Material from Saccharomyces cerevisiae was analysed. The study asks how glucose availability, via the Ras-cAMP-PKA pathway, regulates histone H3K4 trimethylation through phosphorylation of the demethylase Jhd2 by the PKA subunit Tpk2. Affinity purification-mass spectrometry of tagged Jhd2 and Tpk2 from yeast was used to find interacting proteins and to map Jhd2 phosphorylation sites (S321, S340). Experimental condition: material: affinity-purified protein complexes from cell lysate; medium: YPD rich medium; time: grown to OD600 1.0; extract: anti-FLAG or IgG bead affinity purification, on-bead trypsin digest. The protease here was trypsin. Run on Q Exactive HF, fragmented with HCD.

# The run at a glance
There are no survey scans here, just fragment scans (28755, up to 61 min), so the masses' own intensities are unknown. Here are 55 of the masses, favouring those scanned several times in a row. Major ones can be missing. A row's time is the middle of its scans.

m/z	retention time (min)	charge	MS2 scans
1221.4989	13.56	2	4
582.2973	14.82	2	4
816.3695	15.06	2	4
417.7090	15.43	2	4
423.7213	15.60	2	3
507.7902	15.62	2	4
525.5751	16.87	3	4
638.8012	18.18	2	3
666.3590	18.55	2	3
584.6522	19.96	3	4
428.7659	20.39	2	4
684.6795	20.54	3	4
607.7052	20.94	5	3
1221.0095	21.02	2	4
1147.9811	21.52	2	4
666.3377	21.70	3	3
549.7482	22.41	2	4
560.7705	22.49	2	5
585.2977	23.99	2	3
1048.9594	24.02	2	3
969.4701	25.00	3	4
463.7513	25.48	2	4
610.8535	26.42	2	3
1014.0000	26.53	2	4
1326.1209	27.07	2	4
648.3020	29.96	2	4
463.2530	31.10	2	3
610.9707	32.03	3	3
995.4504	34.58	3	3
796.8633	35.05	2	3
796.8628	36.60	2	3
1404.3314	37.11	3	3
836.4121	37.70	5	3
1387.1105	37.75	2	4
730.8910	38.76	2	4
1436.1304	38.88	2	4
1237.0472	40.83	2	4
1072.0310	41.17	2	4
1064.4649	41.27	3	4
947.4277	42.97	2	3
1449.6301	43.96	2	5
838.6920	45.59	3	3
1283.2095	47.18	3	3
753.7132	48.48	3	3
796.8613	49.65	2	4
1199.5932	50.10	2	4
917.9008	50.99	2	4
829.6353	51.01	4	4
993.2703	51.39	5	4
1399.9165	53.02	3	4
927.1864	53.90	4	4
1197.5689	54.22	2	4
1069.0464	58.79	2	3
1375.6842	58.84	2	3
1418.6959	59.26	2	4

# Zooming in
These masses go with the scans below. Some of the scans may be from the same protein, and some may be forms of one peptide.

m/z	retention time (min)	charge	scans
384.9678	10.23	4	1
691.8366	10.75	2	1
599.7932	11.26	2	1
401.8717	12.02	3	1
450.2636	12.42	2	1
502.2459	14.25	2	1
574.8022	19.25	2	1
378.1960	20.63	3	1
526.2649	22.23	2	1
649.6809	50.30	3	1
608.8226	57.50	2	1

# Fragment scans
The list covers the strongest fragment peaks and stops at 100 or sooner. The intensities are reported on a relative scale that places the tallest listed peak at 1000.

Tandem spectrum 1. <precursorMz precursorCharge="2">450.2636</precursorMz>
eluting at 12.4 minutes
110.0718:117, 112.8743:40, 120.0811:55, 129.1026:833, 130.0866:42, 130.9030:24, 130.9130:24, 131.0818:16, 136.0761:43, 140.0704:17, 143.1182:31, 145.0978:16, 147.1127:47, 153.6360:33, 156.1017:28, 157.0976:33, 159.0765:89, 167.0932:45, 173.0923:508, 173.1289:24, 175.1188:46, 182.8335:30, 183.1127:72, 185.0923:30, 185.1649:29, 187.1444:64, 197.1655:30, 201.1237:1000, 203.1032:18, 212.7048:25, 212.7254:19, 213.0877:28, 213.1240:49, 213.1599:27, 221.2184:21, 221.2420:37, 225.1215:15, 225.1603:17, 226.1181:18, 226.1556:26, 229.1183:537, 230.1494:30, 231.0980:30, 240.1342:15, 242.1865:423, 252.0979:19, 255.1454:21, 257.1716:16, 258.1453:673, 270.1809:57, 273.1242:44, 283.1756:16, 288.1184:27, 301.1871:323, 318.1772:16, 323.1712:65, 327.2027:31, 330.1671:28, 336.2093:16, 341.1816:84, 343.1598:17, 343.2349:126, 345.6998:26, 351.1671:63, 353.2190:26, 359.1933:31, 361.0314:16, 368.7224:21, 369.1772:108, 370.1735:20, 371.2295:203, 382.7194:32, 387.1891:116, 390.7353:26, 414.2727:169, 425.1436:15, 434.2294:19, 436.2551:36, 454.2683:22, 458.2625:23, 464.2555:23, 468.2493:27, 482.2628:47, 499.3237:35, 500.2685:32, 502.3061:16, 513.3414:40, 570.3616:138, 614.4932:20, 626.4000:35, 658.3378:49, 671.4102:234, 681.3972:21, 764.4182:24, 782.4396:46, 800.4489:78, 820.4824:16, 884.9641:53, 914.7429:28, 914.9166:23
Rank 1: VETGVIKPG
Probability correct: 0.99
Source protein: Elongation factor 1-alpha (TEF1, P02994)
What each peak is: 173.0923 y2 | 301.1871 y3 | 414.2727 y4 | 513.3414 y5 | 257.1716 y5++ | 570.3616 y6 | 671.4102 y7 | 336.2093 y7++ | 800.4489 y8 | 229.1183 b2 | 330.1671 b3 | 387.1891 b4 | 283.1756 y3-H2O | 327.2027 y7-H2O++ | 782.4396 y8-H2O | 369.1772 b4-H2O | 468.2493 b5-H2O | 201.1237 a2 | 359.1933 a4 | 129.1026 internal GV-CO | 131.0818 internal TG-CO | 157.0976 internal GV | 159.0765 internal TG | 185.1649 internal VI-CO | 203.1032 internal ET-CO | 213.0877 internal ET-H2O | 213.1599 internal VI | 226.1556 internal KP | 231.0980 internal ET | 240.1342 internal TGV-H2O | 242.1865 internal IK | 258.1453 internal TGV | 270.1809 internal GVI | 288.1184 internal ETG | 371.2295 internal TGVI

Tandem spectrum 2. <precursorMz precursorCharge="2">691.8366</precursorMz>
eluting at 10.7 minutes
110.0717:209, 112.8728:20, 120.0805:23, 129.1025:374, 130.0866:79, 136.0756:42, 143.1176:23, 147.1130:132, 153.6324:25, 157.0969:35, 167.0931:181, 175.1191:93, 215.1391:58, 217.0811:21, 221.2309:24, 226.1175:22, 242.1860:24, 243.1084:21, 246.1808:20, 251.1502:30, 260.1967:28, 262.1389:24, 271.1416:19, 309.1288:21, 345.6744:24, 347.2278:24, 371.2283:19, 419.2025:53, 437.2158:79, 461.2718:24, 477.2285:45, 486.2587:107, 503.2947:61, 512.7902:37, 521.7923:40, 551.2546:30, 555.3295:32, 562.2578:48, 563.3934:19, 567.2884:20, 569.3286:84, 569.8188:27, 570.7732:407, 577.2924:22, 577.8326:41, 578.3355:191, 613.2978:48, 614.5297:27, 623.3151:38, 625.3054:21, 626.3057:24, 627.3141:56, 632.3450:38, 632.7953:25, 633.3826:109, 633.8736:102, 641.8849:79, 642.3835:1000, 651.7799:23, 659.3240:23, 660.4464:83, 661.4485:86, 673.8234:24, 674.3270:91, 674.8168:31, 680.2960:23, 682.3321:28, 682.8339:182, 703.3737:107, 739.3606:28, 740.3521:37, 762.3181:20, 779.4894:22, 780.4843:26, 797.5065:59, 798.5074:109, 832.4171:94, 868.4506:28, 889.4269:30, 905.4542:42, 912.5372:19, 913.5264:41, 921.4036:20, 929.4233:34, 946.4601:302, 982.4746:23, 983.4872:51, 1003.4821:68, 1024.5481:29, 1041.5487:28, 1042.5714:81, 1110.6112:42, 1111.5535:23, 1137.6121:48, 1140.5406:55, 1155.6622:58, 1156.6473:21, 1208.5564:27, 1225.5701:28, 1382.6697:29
Rank 1: EIH[Carbamidomethyl]NEAESQLR
Probability correct: 0.75
Alternatives: something else (0.25)
Source protein: Fatty acid synthase subunit alpha (FAS2, P19097), if the peptide is right
What each peak is: 175.1191 y1 | 503.2947 y4 | 703.3737 y6 | 832.4171 y7 | 946.4601 y8 | 1140.5406 y9 | 570.7732 y9++ | 627.3141 y10++ | 437.2158 b3 | 551.2546 b4 | 680.2960 b5 | 1208.5564 b10 | 562.2578 y9-NH3++ | 419.2025 b3-H2O | 215.1391 a2 | 682.8339 precursor-H2O++ | 1382.6697 precursor | 110.0717 H immonium

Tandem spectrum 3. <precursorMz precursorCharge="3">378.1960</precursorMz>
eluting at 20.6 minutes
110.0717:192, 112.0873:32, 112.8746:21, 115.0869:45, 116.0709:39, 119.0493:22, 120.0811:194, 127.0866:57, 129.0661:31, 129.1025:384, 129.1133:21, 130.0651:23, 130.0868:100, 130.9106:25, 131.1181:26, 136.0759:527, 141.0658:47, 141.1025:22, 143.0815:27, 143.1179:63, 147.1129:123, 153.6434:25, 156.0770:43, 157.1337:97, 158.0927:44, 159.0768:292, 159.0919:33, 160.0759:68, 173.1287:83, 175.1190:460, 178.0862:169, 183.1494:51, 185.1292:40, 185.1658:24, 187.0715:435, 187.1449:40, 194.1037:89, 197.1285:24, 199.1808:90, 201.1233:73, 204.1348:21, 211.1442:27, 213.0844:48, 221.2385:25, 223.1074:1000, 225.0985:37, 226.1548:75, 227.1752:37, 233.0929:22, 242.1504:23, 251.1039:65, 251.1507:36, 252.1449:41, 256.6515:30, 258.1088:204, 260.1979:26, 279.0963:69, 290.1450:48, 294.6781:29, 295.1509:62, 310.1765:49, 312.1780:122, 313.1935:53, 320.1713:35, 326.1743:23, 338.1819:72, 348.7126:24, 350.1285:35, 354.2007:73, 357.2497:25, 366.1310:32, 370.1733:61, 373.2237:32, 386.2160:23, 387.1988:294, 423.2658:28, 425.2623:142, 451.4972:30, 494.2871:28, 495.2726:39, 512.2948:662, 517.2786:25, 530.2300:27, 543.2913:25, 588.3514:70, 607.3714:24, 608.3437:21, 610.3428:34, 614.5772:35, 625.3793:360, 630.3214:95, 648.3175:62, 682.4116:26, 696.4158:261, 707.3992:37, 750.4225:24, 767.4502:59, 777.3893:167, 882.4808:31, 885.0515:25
Rank 1: SYDAALSLHR
Probability correct: 0.99
Source protein: Fatty acid synthase subunit alpha (FAS2, P19097)
What each peak is: 175.1190 y1 | 312.1780 y2 | 425.2623 y3 | 512.2948 y4 | 256.6515 y4++ | 625.3793 y5 | 313.1935 y5++ | 696.4158 y6 | 348.7126 y6++ | 767.4502 y7 | 882.4808 y8 | 251.1039 b2 | 366.1310 b3 | 158.0927 y1-NH3 | 295.1509 y2-NH3 | 494.2871 y4-H2O | 495.2726 y4-NH3 | 607.3714 y5-H2O | 750.4225 y7-NH3 | 233.0929 b2-H2O | 223.1074 a2 | 115.0869 internal AA-CO | 143.0815 internal AA | 157.1337 internal AL-CO | 159.0768 internal DA-CO | 173.1287 internal LS-CO | 185.1292 internal AL | 187.0715 internal DA | 201.1233 internal LS | 251.1507 internal LH | 258.1088 internal DAA | 279.0963 internal YD | 320.1713 internal SLH-H2O | 338.1819 internal SLH | 110.0717 H immonium | 112.0873 R-NH3 immonium | 129.1133 R immonium | 136.0759 Y immonium

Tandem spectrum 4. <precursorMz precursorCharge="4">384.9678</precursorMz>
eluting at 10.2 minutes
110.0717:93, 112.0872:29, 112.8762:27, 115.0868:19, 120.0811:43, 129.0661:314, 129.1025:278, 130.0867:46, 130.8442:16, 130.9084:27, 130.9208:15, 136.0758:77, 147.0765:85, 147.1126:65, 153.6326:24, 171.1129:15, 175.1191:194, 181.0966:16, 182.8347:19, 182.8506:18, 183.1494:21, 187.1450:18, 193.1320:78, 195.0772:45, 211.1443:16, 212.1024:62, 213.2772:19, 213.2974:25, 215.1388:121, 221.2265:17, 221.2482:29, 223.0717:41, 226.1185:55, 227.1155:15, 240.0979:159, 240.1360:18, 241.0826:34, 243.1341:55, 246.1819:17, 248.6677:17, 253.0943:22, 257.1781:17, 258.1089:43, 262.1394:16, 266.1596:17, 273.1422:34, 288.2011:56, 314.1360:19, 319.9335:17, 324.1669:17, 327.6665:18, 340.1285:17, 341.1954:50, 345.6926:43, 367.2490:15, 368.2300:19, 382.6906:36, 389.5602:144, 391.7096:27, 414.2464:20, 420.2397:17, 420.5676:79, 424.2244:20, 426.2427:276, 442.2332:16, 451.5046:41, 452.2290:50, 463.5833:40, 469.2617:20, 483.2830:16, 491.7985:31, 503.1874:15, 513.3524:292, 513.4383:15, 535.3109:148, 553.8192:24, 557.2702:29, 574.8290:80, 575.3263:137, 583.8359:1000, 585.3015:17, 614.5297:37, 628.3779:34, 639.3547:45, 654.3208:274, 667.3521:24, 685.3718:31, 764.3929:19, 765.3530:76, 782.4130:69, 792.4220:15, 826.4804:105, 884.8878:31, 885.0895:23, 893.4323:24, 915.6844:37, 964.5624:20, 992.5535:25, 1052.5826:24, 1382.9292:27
Rank 1: IEQPSRPTDKPLR
Probability correct: 0.99
Source protein: Elongation factor 1-alpha (TEF1, P02994)
What each peak is: 175.1191 y1 | 288.2011 y2 | 193.1320 y3++ | 513.3524 y4 | 257.1781 y4++ | 628.3779 y5 | 826.4804 y7 | 491.7985 y8++ | 535.3109 y9++ | 583.8359 y10++ | 389.5602 y10+++ | 243.1341 b2 | 368.2300 y3-NH3 | 248.6677 y4-NH3++ | 964.5624 y8-H2O | 483.2830 y8-NH3++ | 1052.5826 y9-NH3 | 574.8290 y10-H2O++ | 575.3263 y10-NH3++ | 639.3547 y11-NH3++ | 215.1388 a2 | 183.1494 internal PL-CO | 211.1443 internal PL | 226.1185 internal QP | 240.0979 internal EQ-H2O | 258.1089 internal EQ | 314.1360 internal PTD | 341.1954 internal PSR | 442.2332 internal PTDK | 654.3208 internal PSRPTD | 112.0872 R-NH3 immonium

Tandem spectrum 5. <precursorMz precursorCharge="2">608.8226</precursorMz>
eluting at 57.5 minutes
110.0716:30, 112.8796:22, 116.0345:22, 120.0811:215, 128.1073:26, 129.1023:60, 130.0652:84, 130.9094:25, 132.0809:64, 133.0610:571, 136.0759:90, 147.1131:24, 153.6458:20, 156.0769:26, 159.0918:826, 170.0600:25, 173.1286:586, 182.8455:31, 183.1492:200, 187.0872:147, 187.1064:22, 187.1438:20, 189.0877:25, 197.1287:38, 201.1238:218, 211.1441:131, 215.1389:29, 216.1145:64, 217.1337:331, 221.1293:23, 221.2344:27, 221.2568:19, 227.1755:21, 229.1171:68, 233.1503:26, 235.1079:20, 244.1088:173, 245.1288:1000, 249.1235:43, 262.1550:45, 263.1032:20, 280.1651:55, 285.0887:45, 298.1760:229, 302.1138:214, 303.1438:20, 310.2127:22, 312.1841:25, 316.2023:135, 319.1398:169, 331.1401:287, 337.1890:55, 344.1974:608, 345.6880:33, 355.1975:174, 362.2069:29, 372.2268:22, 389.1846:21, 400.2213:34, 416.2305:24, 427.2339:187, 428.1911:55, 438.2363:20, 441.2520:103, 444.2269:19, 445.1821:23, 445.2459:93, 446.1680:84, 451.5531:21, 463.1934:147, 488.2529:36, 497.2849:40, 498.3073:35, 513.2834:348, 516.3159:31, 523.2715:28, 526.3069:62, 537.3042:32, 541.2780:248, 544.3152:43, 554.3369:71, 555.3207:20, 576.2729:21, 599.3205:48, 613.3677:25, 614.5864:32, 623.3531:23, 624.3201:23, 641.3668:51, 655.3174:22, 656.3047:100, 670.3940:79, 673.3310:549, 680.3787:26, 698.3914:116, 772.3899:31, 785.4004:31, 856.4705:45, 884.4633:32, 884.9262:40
Rank 1: TVPFVPISGWN
Probability correct: 0.99
Source protein: Elongation factor 1-alpha (TEF1, P02994)
What each peak is: 133.0610 y1 | 319.1398 y2 | 463.1934 y4 | 576.2729 y5 | 673.3310 y6 | 201.1238 b2 | 298.1760 b3 | 445.2459 b4 | 544.3152 b5 | 641.3668 b6 | 116.0345 y1-NH3 | 302.1138 y2-NH3 | 445.1821 y4-H2O | 446.1680 y4-NH3 | 655.3174 y6-H2O | 656.3047 y6-NH3 | 280.1651 b3-H2O | 427.2339 b4-H2O | 526.3069 b5-H2O | 623.3531 b6-H2O | 173.1286 a2 | 516.3159 a5 | 613.3677 a6 | 183.1492 internal PI-CO | 197.1287 internal VP | 211.1441 internal PI | 216.1145 internal GW-CO | 217.1337 internal PF-CO | 244.1088 internal GW | 245.1288 internal PF | 310.2127 internal VPI | 331.1401 internal SGW | 344.1974 internal VPF | 355.1975 internal PISG | 441.2520 internal PFVP | 444.2269 internal ISGW | 541.2780 internal PISGW | 554.3369 internal PFVPI | 120.0811 F immonium | 159.0918 W immonium

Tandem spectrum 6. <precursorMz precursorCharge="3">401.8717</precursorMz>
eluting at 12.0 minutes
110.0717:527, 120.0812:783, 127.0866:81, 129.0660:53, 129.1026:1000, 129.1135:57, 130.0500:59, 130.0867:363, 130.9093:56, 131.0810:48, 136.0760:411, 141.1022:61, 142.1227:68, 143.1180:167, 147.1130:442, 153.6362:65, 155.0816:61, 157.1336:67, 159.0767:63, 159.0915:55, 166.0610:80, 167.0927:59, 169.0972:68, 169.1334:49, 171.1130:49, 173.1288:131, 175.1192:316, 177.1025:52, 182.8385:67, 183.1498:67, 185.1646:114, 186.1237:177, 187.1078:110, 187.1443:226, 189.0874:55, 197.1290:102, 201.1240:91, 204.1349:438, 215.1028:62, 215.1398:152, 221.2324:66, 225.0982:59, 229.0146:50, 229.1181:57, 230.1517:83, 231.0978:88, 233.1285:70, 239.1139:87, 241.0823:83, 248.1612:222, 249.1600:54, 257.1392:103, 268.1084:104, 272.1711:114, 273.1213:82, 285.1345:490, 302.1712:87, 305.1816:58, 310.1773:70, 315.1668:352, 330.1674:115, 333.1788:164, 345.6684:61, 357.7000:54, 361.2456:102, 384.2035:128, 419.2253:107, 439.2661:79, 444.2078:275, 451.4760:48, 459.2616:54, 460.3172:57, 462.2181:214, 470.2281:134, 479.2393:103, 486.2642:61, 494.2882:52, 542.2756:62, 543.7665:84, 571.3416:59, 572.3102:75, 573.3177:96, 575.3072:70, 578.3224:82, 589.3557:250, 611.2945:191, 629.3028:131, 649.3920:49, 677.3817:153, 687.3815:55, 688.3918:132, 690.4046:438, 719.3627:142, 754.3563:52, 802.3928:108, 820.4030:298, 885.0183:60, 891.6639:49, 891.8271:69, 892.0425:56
Rank 1: VFHTGSLEEGK
Probability correct: 0.99
Source protein: Alanine--tRNA ligase, mitochondrial (ALA1, P40825)
What each peak is: 147.1130 y1 | 204.1349 y2 | 333.1788 y3 | 167.0927 y3++ | 462.2181 y4 | 575.3072 y5 | 719.3627 y7 | 820.4030 y8 | 479.2393 y9++ | 384.2035 b3 | 542.2756 b5 | 629.3028 b6 | 129.1026 y1-H2O | 130.0867 y1-NH3 | 186.1237 y2-H2O | 187.1078 y2-NH3 | 315.1668 y3-H2O | 444.2078 y4-H2O | 802.3928 y8-H2O | 470.2281 y9-H2O++ | 543.7665 y10-H2O++ | 611.2945 b6-H2O | 330.1674 internal SLE | 110.0717 H immonium | 120.0812 F immonium

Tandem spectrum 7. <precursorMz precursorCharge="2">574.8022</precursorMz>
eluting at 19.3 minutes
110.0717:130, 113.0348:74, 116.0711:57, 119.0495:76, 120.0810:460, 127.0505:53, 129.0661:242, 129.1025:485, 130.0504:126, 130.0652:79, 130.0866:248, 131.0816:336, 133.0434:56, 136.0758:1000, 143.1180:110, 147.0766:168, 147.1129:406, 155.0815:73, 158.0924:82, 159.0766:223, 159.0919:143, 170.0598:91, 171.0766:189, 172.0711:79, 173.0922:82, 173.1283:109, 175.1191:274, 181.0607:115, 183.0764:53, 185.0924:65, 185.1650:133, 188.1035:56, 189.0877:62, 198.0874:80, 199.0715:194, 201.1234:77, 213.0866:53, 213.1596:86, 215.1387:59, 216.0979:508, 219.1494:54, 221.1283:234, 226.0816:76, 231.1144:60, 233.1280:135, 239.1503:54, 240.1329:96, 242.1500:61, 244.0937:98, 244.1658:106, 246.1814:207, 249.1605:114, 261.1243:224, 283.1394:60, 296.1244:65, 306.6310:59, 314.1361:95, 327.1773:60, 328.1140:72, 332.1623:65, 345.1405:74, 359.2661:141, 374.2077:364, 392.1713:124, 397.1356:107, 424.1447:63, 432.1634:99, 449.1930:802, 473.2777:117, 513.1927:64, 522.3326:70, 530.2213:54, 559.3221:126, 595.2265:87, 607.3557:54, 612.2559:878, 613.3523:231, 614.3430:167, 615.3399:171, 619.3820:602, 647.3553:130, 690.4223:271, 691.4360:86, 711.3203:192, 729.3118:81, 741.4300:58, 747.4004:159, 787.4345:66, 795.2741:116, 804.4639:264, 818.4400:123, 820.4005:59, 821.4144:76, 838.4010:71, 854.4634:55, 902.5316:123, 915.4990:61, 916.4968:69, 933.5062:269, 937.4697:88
Rank 1: TNENAPYLVK
Probability correct: 0.99
Source protein: Alanine--tRNA ligase, mitochondrial (ALA1, P40825)
What each peak is: 147.1129 y1 | 246.1814 y2 | 359.2661 y3 | 522.3326 y4 | 619.3820 y5 | 690.4223 y6 | 804.4639 y7 | 933.5062 y8 | 216.0979 b2 | 345.1405 b3 | 530.2213 b5 | 129.1025 y1-H2O | 130.0866 y1-NH3 | 787.4345 y7-NH3 | 915.4990 y8-H2O | 198.0874 b2-H2O | 199.0715 b2-NH3 | 328.1140 b3-NH3 | 513.1927 b5-NH3 | 188.1035 a2 | 283.1394 internal NAP | 332.1623 internal APY | 374.2077 internal PYL | 473.2777 internal PYLV | 136.0758 Y immonium | 916.4968 y8-H2O iso1

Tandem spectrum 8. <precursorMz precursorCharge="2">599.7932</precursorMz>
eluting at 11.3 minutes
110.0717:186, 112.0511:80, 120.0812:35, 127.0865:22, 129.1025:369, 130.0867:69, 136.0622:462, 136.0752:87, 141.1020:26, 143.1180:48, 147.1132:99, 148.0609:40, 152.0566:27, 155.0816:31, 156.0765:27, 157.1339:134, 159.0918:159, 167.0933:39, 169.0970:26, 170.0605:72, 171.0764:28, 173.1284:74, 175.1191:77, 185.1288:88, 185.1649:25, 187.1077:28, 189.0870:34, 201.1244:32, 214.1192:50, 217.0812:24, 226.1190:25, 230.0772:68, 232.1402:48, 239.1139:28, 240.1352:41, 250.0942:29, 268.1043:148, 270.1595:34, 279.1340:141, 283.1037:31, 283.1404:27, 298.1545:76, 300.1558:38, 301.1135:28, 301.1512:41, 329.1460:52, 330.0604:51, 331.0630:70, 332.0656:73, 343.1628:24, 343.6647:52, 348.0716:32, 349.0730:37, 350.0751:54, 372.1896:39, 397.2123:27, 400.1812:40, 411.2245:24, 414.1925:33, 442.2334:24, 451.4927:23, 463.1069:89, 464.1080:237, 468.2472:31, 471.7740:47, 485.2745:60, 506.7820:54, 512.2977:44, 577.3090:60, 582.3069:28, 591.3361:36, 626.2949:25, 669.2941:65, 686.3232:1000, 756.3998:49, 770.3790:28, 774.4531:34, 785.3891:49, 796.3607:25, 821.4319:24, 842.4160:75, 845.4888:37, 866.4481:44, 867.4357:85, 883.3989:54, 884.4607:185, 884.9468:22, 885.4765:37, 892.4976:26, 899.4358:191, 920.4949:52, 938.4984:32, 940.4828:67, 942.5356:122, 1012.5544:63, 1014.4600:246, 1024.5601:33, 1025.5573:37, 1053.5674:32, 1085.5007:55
Rank 1: LADGGVPNNEGR
Probability correct: 0.99
Source protein: Alanine--tRNA ligase, mitochondrial (ALA1, P40825)
What each peak is: 175.1191 y1 | 232.1402 y2 | 686.3232 y6 | 343.6647 y6++ | 785.3891 y7 | 842.4160 y8 | 899.4358 y9 | 1014.4600 y10 | 1085.5007 y11 | 185.1288 b2 | 300.1558 b3 | 669.2941 y6-NH3 | 157.1339 a2 | 214.1192 internal GGV | 230.0772 internal DGG | 283.1037 internal NEG-H2O | 301.1135 internal NEG | 329.1460 internal DGGV

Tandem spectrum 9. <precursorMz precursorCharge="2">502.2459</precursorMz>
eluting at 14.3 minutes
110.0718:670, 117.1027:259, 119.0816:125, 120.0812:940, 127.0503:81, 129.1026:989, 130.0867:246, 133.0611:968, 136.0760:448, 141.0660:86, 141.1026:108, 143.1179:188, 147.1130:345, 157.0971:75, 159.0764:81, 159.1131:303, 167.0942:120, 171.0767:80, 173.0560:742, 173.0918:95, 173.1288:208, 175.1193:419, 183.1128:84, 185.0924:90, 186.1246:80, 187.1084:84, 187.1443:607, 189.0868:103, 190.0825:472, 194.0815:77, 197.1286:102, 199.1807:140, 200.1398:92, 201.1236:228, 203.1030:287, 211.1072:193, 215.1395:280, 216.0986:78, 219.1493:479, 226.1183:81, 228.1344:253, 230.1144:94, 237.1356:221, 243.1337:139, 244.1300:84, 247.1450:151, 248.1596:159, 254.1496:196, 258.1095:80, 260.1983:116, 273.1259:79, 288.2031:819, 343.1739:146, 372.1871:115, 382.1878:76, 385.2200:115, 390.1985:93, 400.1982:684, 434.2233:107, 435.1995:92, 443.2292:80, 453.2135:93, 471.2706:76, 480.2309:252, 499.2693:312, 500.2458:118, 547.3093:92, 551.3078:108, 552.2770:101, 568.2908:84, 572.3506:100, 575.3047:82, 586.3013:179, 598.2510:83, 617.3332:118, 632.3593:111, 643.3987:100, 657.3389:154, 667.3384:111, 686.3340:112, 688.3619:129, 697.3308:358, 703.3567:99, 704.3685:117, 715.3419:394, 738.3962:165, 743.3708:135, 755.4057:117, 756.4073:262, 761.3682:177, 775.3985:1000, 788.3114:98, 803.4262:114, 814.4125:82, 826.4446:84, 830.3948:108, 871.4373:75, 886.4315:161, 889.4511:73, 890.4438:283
Rank 1: YVHVSEVGN
Probability correct: 0.99
Source protein: Fatty acid synthase subunit alpha (FAS2, P19097)
What each peak is: 133.0611 y1 | 190.0825 y2 | 400.1982 b3 | 499.2693 b4 | 586.3013 b5 | 715.3419 b6 | 814.4125 b7 | 871.4373 b8 | 173.0560 y2-NH3 | 382.1878 b3-H2O | 568.2908 b5-H2O | 697.3308 b6-H2O | 471.2706 a4 | 453.2135 internal HVSE | 110.0718 H immonium | 136.0760 Y immonium

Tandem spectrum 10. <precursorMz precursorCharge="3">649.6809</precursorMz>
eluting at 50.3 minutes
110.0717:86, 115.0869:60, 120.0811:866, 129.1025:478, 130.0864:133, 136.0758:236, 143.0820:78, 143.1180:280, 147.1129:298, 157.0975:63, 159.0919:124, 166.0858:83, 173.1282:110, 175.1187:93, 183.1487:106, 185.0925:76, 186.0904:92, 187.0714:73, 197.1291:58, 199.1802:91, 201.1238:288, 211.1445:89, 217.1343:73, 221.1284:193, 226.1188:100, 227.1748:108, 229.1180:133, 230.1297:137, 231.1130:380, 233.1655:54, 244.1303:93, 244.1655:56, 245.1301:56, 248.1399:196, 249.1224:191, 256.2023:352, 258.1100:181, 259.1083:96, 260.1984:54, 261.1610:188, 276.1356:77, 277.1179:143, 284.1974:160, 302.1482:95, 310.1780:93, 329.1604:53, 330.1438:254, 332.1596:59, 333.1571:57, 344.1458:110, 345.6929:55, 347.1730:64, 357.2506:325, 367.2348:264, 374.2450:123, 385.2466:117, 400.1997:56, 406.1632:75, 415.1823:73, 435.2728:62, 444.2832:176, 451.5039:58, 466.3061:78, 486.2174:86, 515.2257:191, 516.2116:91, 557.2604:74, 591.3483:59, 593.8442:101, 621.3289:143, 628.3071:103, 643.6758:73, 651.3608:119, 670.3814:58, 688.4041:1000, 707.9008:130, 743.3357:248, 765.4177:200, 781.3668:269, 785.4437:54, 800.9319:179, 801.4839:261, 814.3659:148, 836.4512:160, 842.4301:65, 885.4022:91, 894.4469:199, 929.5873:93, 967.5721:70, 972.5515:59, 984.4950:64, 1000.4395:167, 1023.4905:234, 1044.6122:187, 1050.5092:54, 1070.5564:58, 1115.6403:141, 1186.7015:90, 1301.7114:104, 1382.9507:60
Rank 1: QFAADLDAADKLPFSPIK
Probability correct: 0.99
Source protein: Alanine--tRNA ligase, mitochondrial (ALA1, P40825)
What each peak is: 147.1129 y1 | 260.1984 y2 | 357.2506 y3 | 444.2832 y4 | 591.3483 y5 | 688.4041 y6 | 801.4839 y7 | 929.5873 y8 | 1044.6122 y9 | 1115.6403 y10 | 1186.7015 y11 | 593.8442 y11++ | 1301.7114 y12 | 651.3608 y12++ | 707.9008 y13++ | 765.4177 y14++ | 800.9319 y15++ | 836.4512 y16++ | 276.1356 b2 | 347.1730 b3 | 129.1025 y1-H2O | 130.0864 y1-NH3 | 259.1083 b2-NH3 | 329.1604 b3-H2O | 330.1438 b3-NH3 | 400.1997 b4-H2O | 515.2257 b5-H2O | 516.2116 b5-NH3 | 628.3071 b6-H2O | 743.3357 b7-H2O | 814.3659 b8-H2O | 885.4022 b9-H2O | 1000.4395 b10-H2O | 248.1399 a2 | 643.6758 precursor-H2O+++ | 115.0869 internal AA-CO | 143.0820 internal AA | 157.0975 internal SP-CO | 183.1487 internal LP-CO | 185.0925 internal SP | 187.0714 internal AD | 201.1238 internal DL-CO | 211.1445 internal LP | 217.1343 internal PF-CO | 229.1180 internal DL | 244.1303 internal DK | 245.1301 internal PF | 258.1100 internal AAD | 332.1596 internal PFS | 344.1458 internal DLD | 415.1823 internal ADLD | 120.0811 F immonium

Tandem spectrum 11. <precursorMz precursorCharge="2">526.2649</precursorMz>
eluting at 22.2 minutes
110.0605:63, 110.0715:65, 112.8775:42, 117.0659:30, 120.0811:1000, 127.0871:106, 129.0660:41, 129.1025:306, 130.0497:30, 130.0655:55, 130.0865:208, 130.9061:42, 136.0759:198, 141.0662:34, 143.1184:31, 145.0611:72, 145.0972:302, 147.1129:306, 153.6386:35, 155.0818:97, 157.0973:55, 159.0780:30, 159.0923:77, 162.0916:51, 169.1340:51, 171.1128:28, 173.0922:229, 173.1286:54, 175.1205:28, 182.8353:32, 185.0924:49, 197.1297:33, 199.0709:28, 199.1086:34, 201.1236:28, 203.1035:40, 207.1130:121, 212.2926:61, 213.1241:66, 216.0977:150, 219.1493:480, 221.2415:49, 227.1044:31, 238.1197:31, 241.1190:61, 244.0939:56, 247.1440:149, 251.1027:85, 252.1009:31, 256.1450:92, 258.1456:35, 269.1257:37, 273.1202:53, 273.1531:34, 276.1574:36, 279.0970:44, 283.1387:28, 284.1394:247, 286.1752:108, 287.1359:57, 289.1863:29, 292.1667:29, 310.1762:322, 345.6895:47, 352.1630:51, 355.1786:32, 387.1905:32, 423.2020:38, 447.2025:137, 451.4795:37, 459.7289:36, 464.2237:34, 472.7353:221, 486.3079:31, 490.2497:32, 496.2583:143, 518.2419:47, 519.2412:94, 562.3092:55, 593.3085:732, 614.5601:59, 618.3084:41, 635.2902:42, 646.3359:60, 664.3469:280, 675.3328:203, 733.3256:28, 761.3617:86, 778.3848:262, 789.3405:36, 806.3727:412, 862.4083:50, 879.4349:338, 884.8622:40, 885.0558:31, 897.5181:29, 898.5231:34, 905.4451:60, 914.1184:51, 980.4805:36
Rank 1: ATTNAPWYK
Probability correct: 0.99
Source protein: Elongation factor 1-alpha (TEF1, P02994)
What each peak is: 147.1129 y1 | 310.1762 y2 | 496.2583 y3 | 593.3085 y4 | 664.3469 y5 | 778.3848 y6 | 879.4349 y7 | 980.4805 y8 | 173.0922 b2 | 129.1025 y1-H2O | 130.0865 y1-NH3 | 292.1667 y2-H2O | 761.3617 y6-NH3 | 862.4083 y7-NH3 | 155.0818 b2-H2O | 145.0972 a2 | 269.1257 internal TNA-H2O | 283.1387 internal NAP | 287.1359 internal TNA | 355.1786 internal APW | 447.2025 internal PWY | 518.2419 internal APWY | 136.0759 Y immonium | 159.0923 W immonium

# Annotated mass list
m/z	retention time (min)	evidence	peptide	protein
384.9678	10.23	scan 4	IEQPSRPTDKPLR	TEF1
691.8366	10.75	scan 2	EIH[Carbamidomethyl]NEAESQLR (uncertain)	FAS2, if the peptide is right
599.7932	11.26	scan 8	LADGGVPNNEGR	ALA1
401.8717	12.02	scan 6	VFHTGSLEEGK	ALA1
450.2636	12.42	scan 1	VETGVIKPG	TEF1
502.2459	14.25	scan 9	YVHVSEVGN	FAS2
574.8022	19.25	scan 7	TNENAPYLVK	ALA1
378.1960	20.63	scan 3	SYDAALSLHR	FAS2
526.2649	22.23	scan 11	ATTNAPWYK	TEF1
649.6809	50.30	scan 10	QFAADLDAADKLPFSPIK	ALA1
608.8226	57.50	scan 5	TVPFVPISGWN	TEF1

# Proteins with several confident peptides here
- Scans 1, 4, 5 and 11: 4 peptides of Elongation factor 1-alpha (TEF1, P02994). These scans cover residues 185-195, 202-210, 233-245 and 265-273 of its 458 residues.
- Scans 3 and 9: 2 peptides of Fatty acid synthase subunit alpha (FAS2, P19097). These scans cover residues 67-76 and 1237-1245 of its 1887 residues. Scan 2 may belong here too.
- Scans 6, 7, 8 and 10: 4 peptides of Alanine--tRNA ligase, mitochondrial (ALA1, P40825). These scans cover residues 338-349, 592-602, 790-807 and 867-876 of its 983 residues.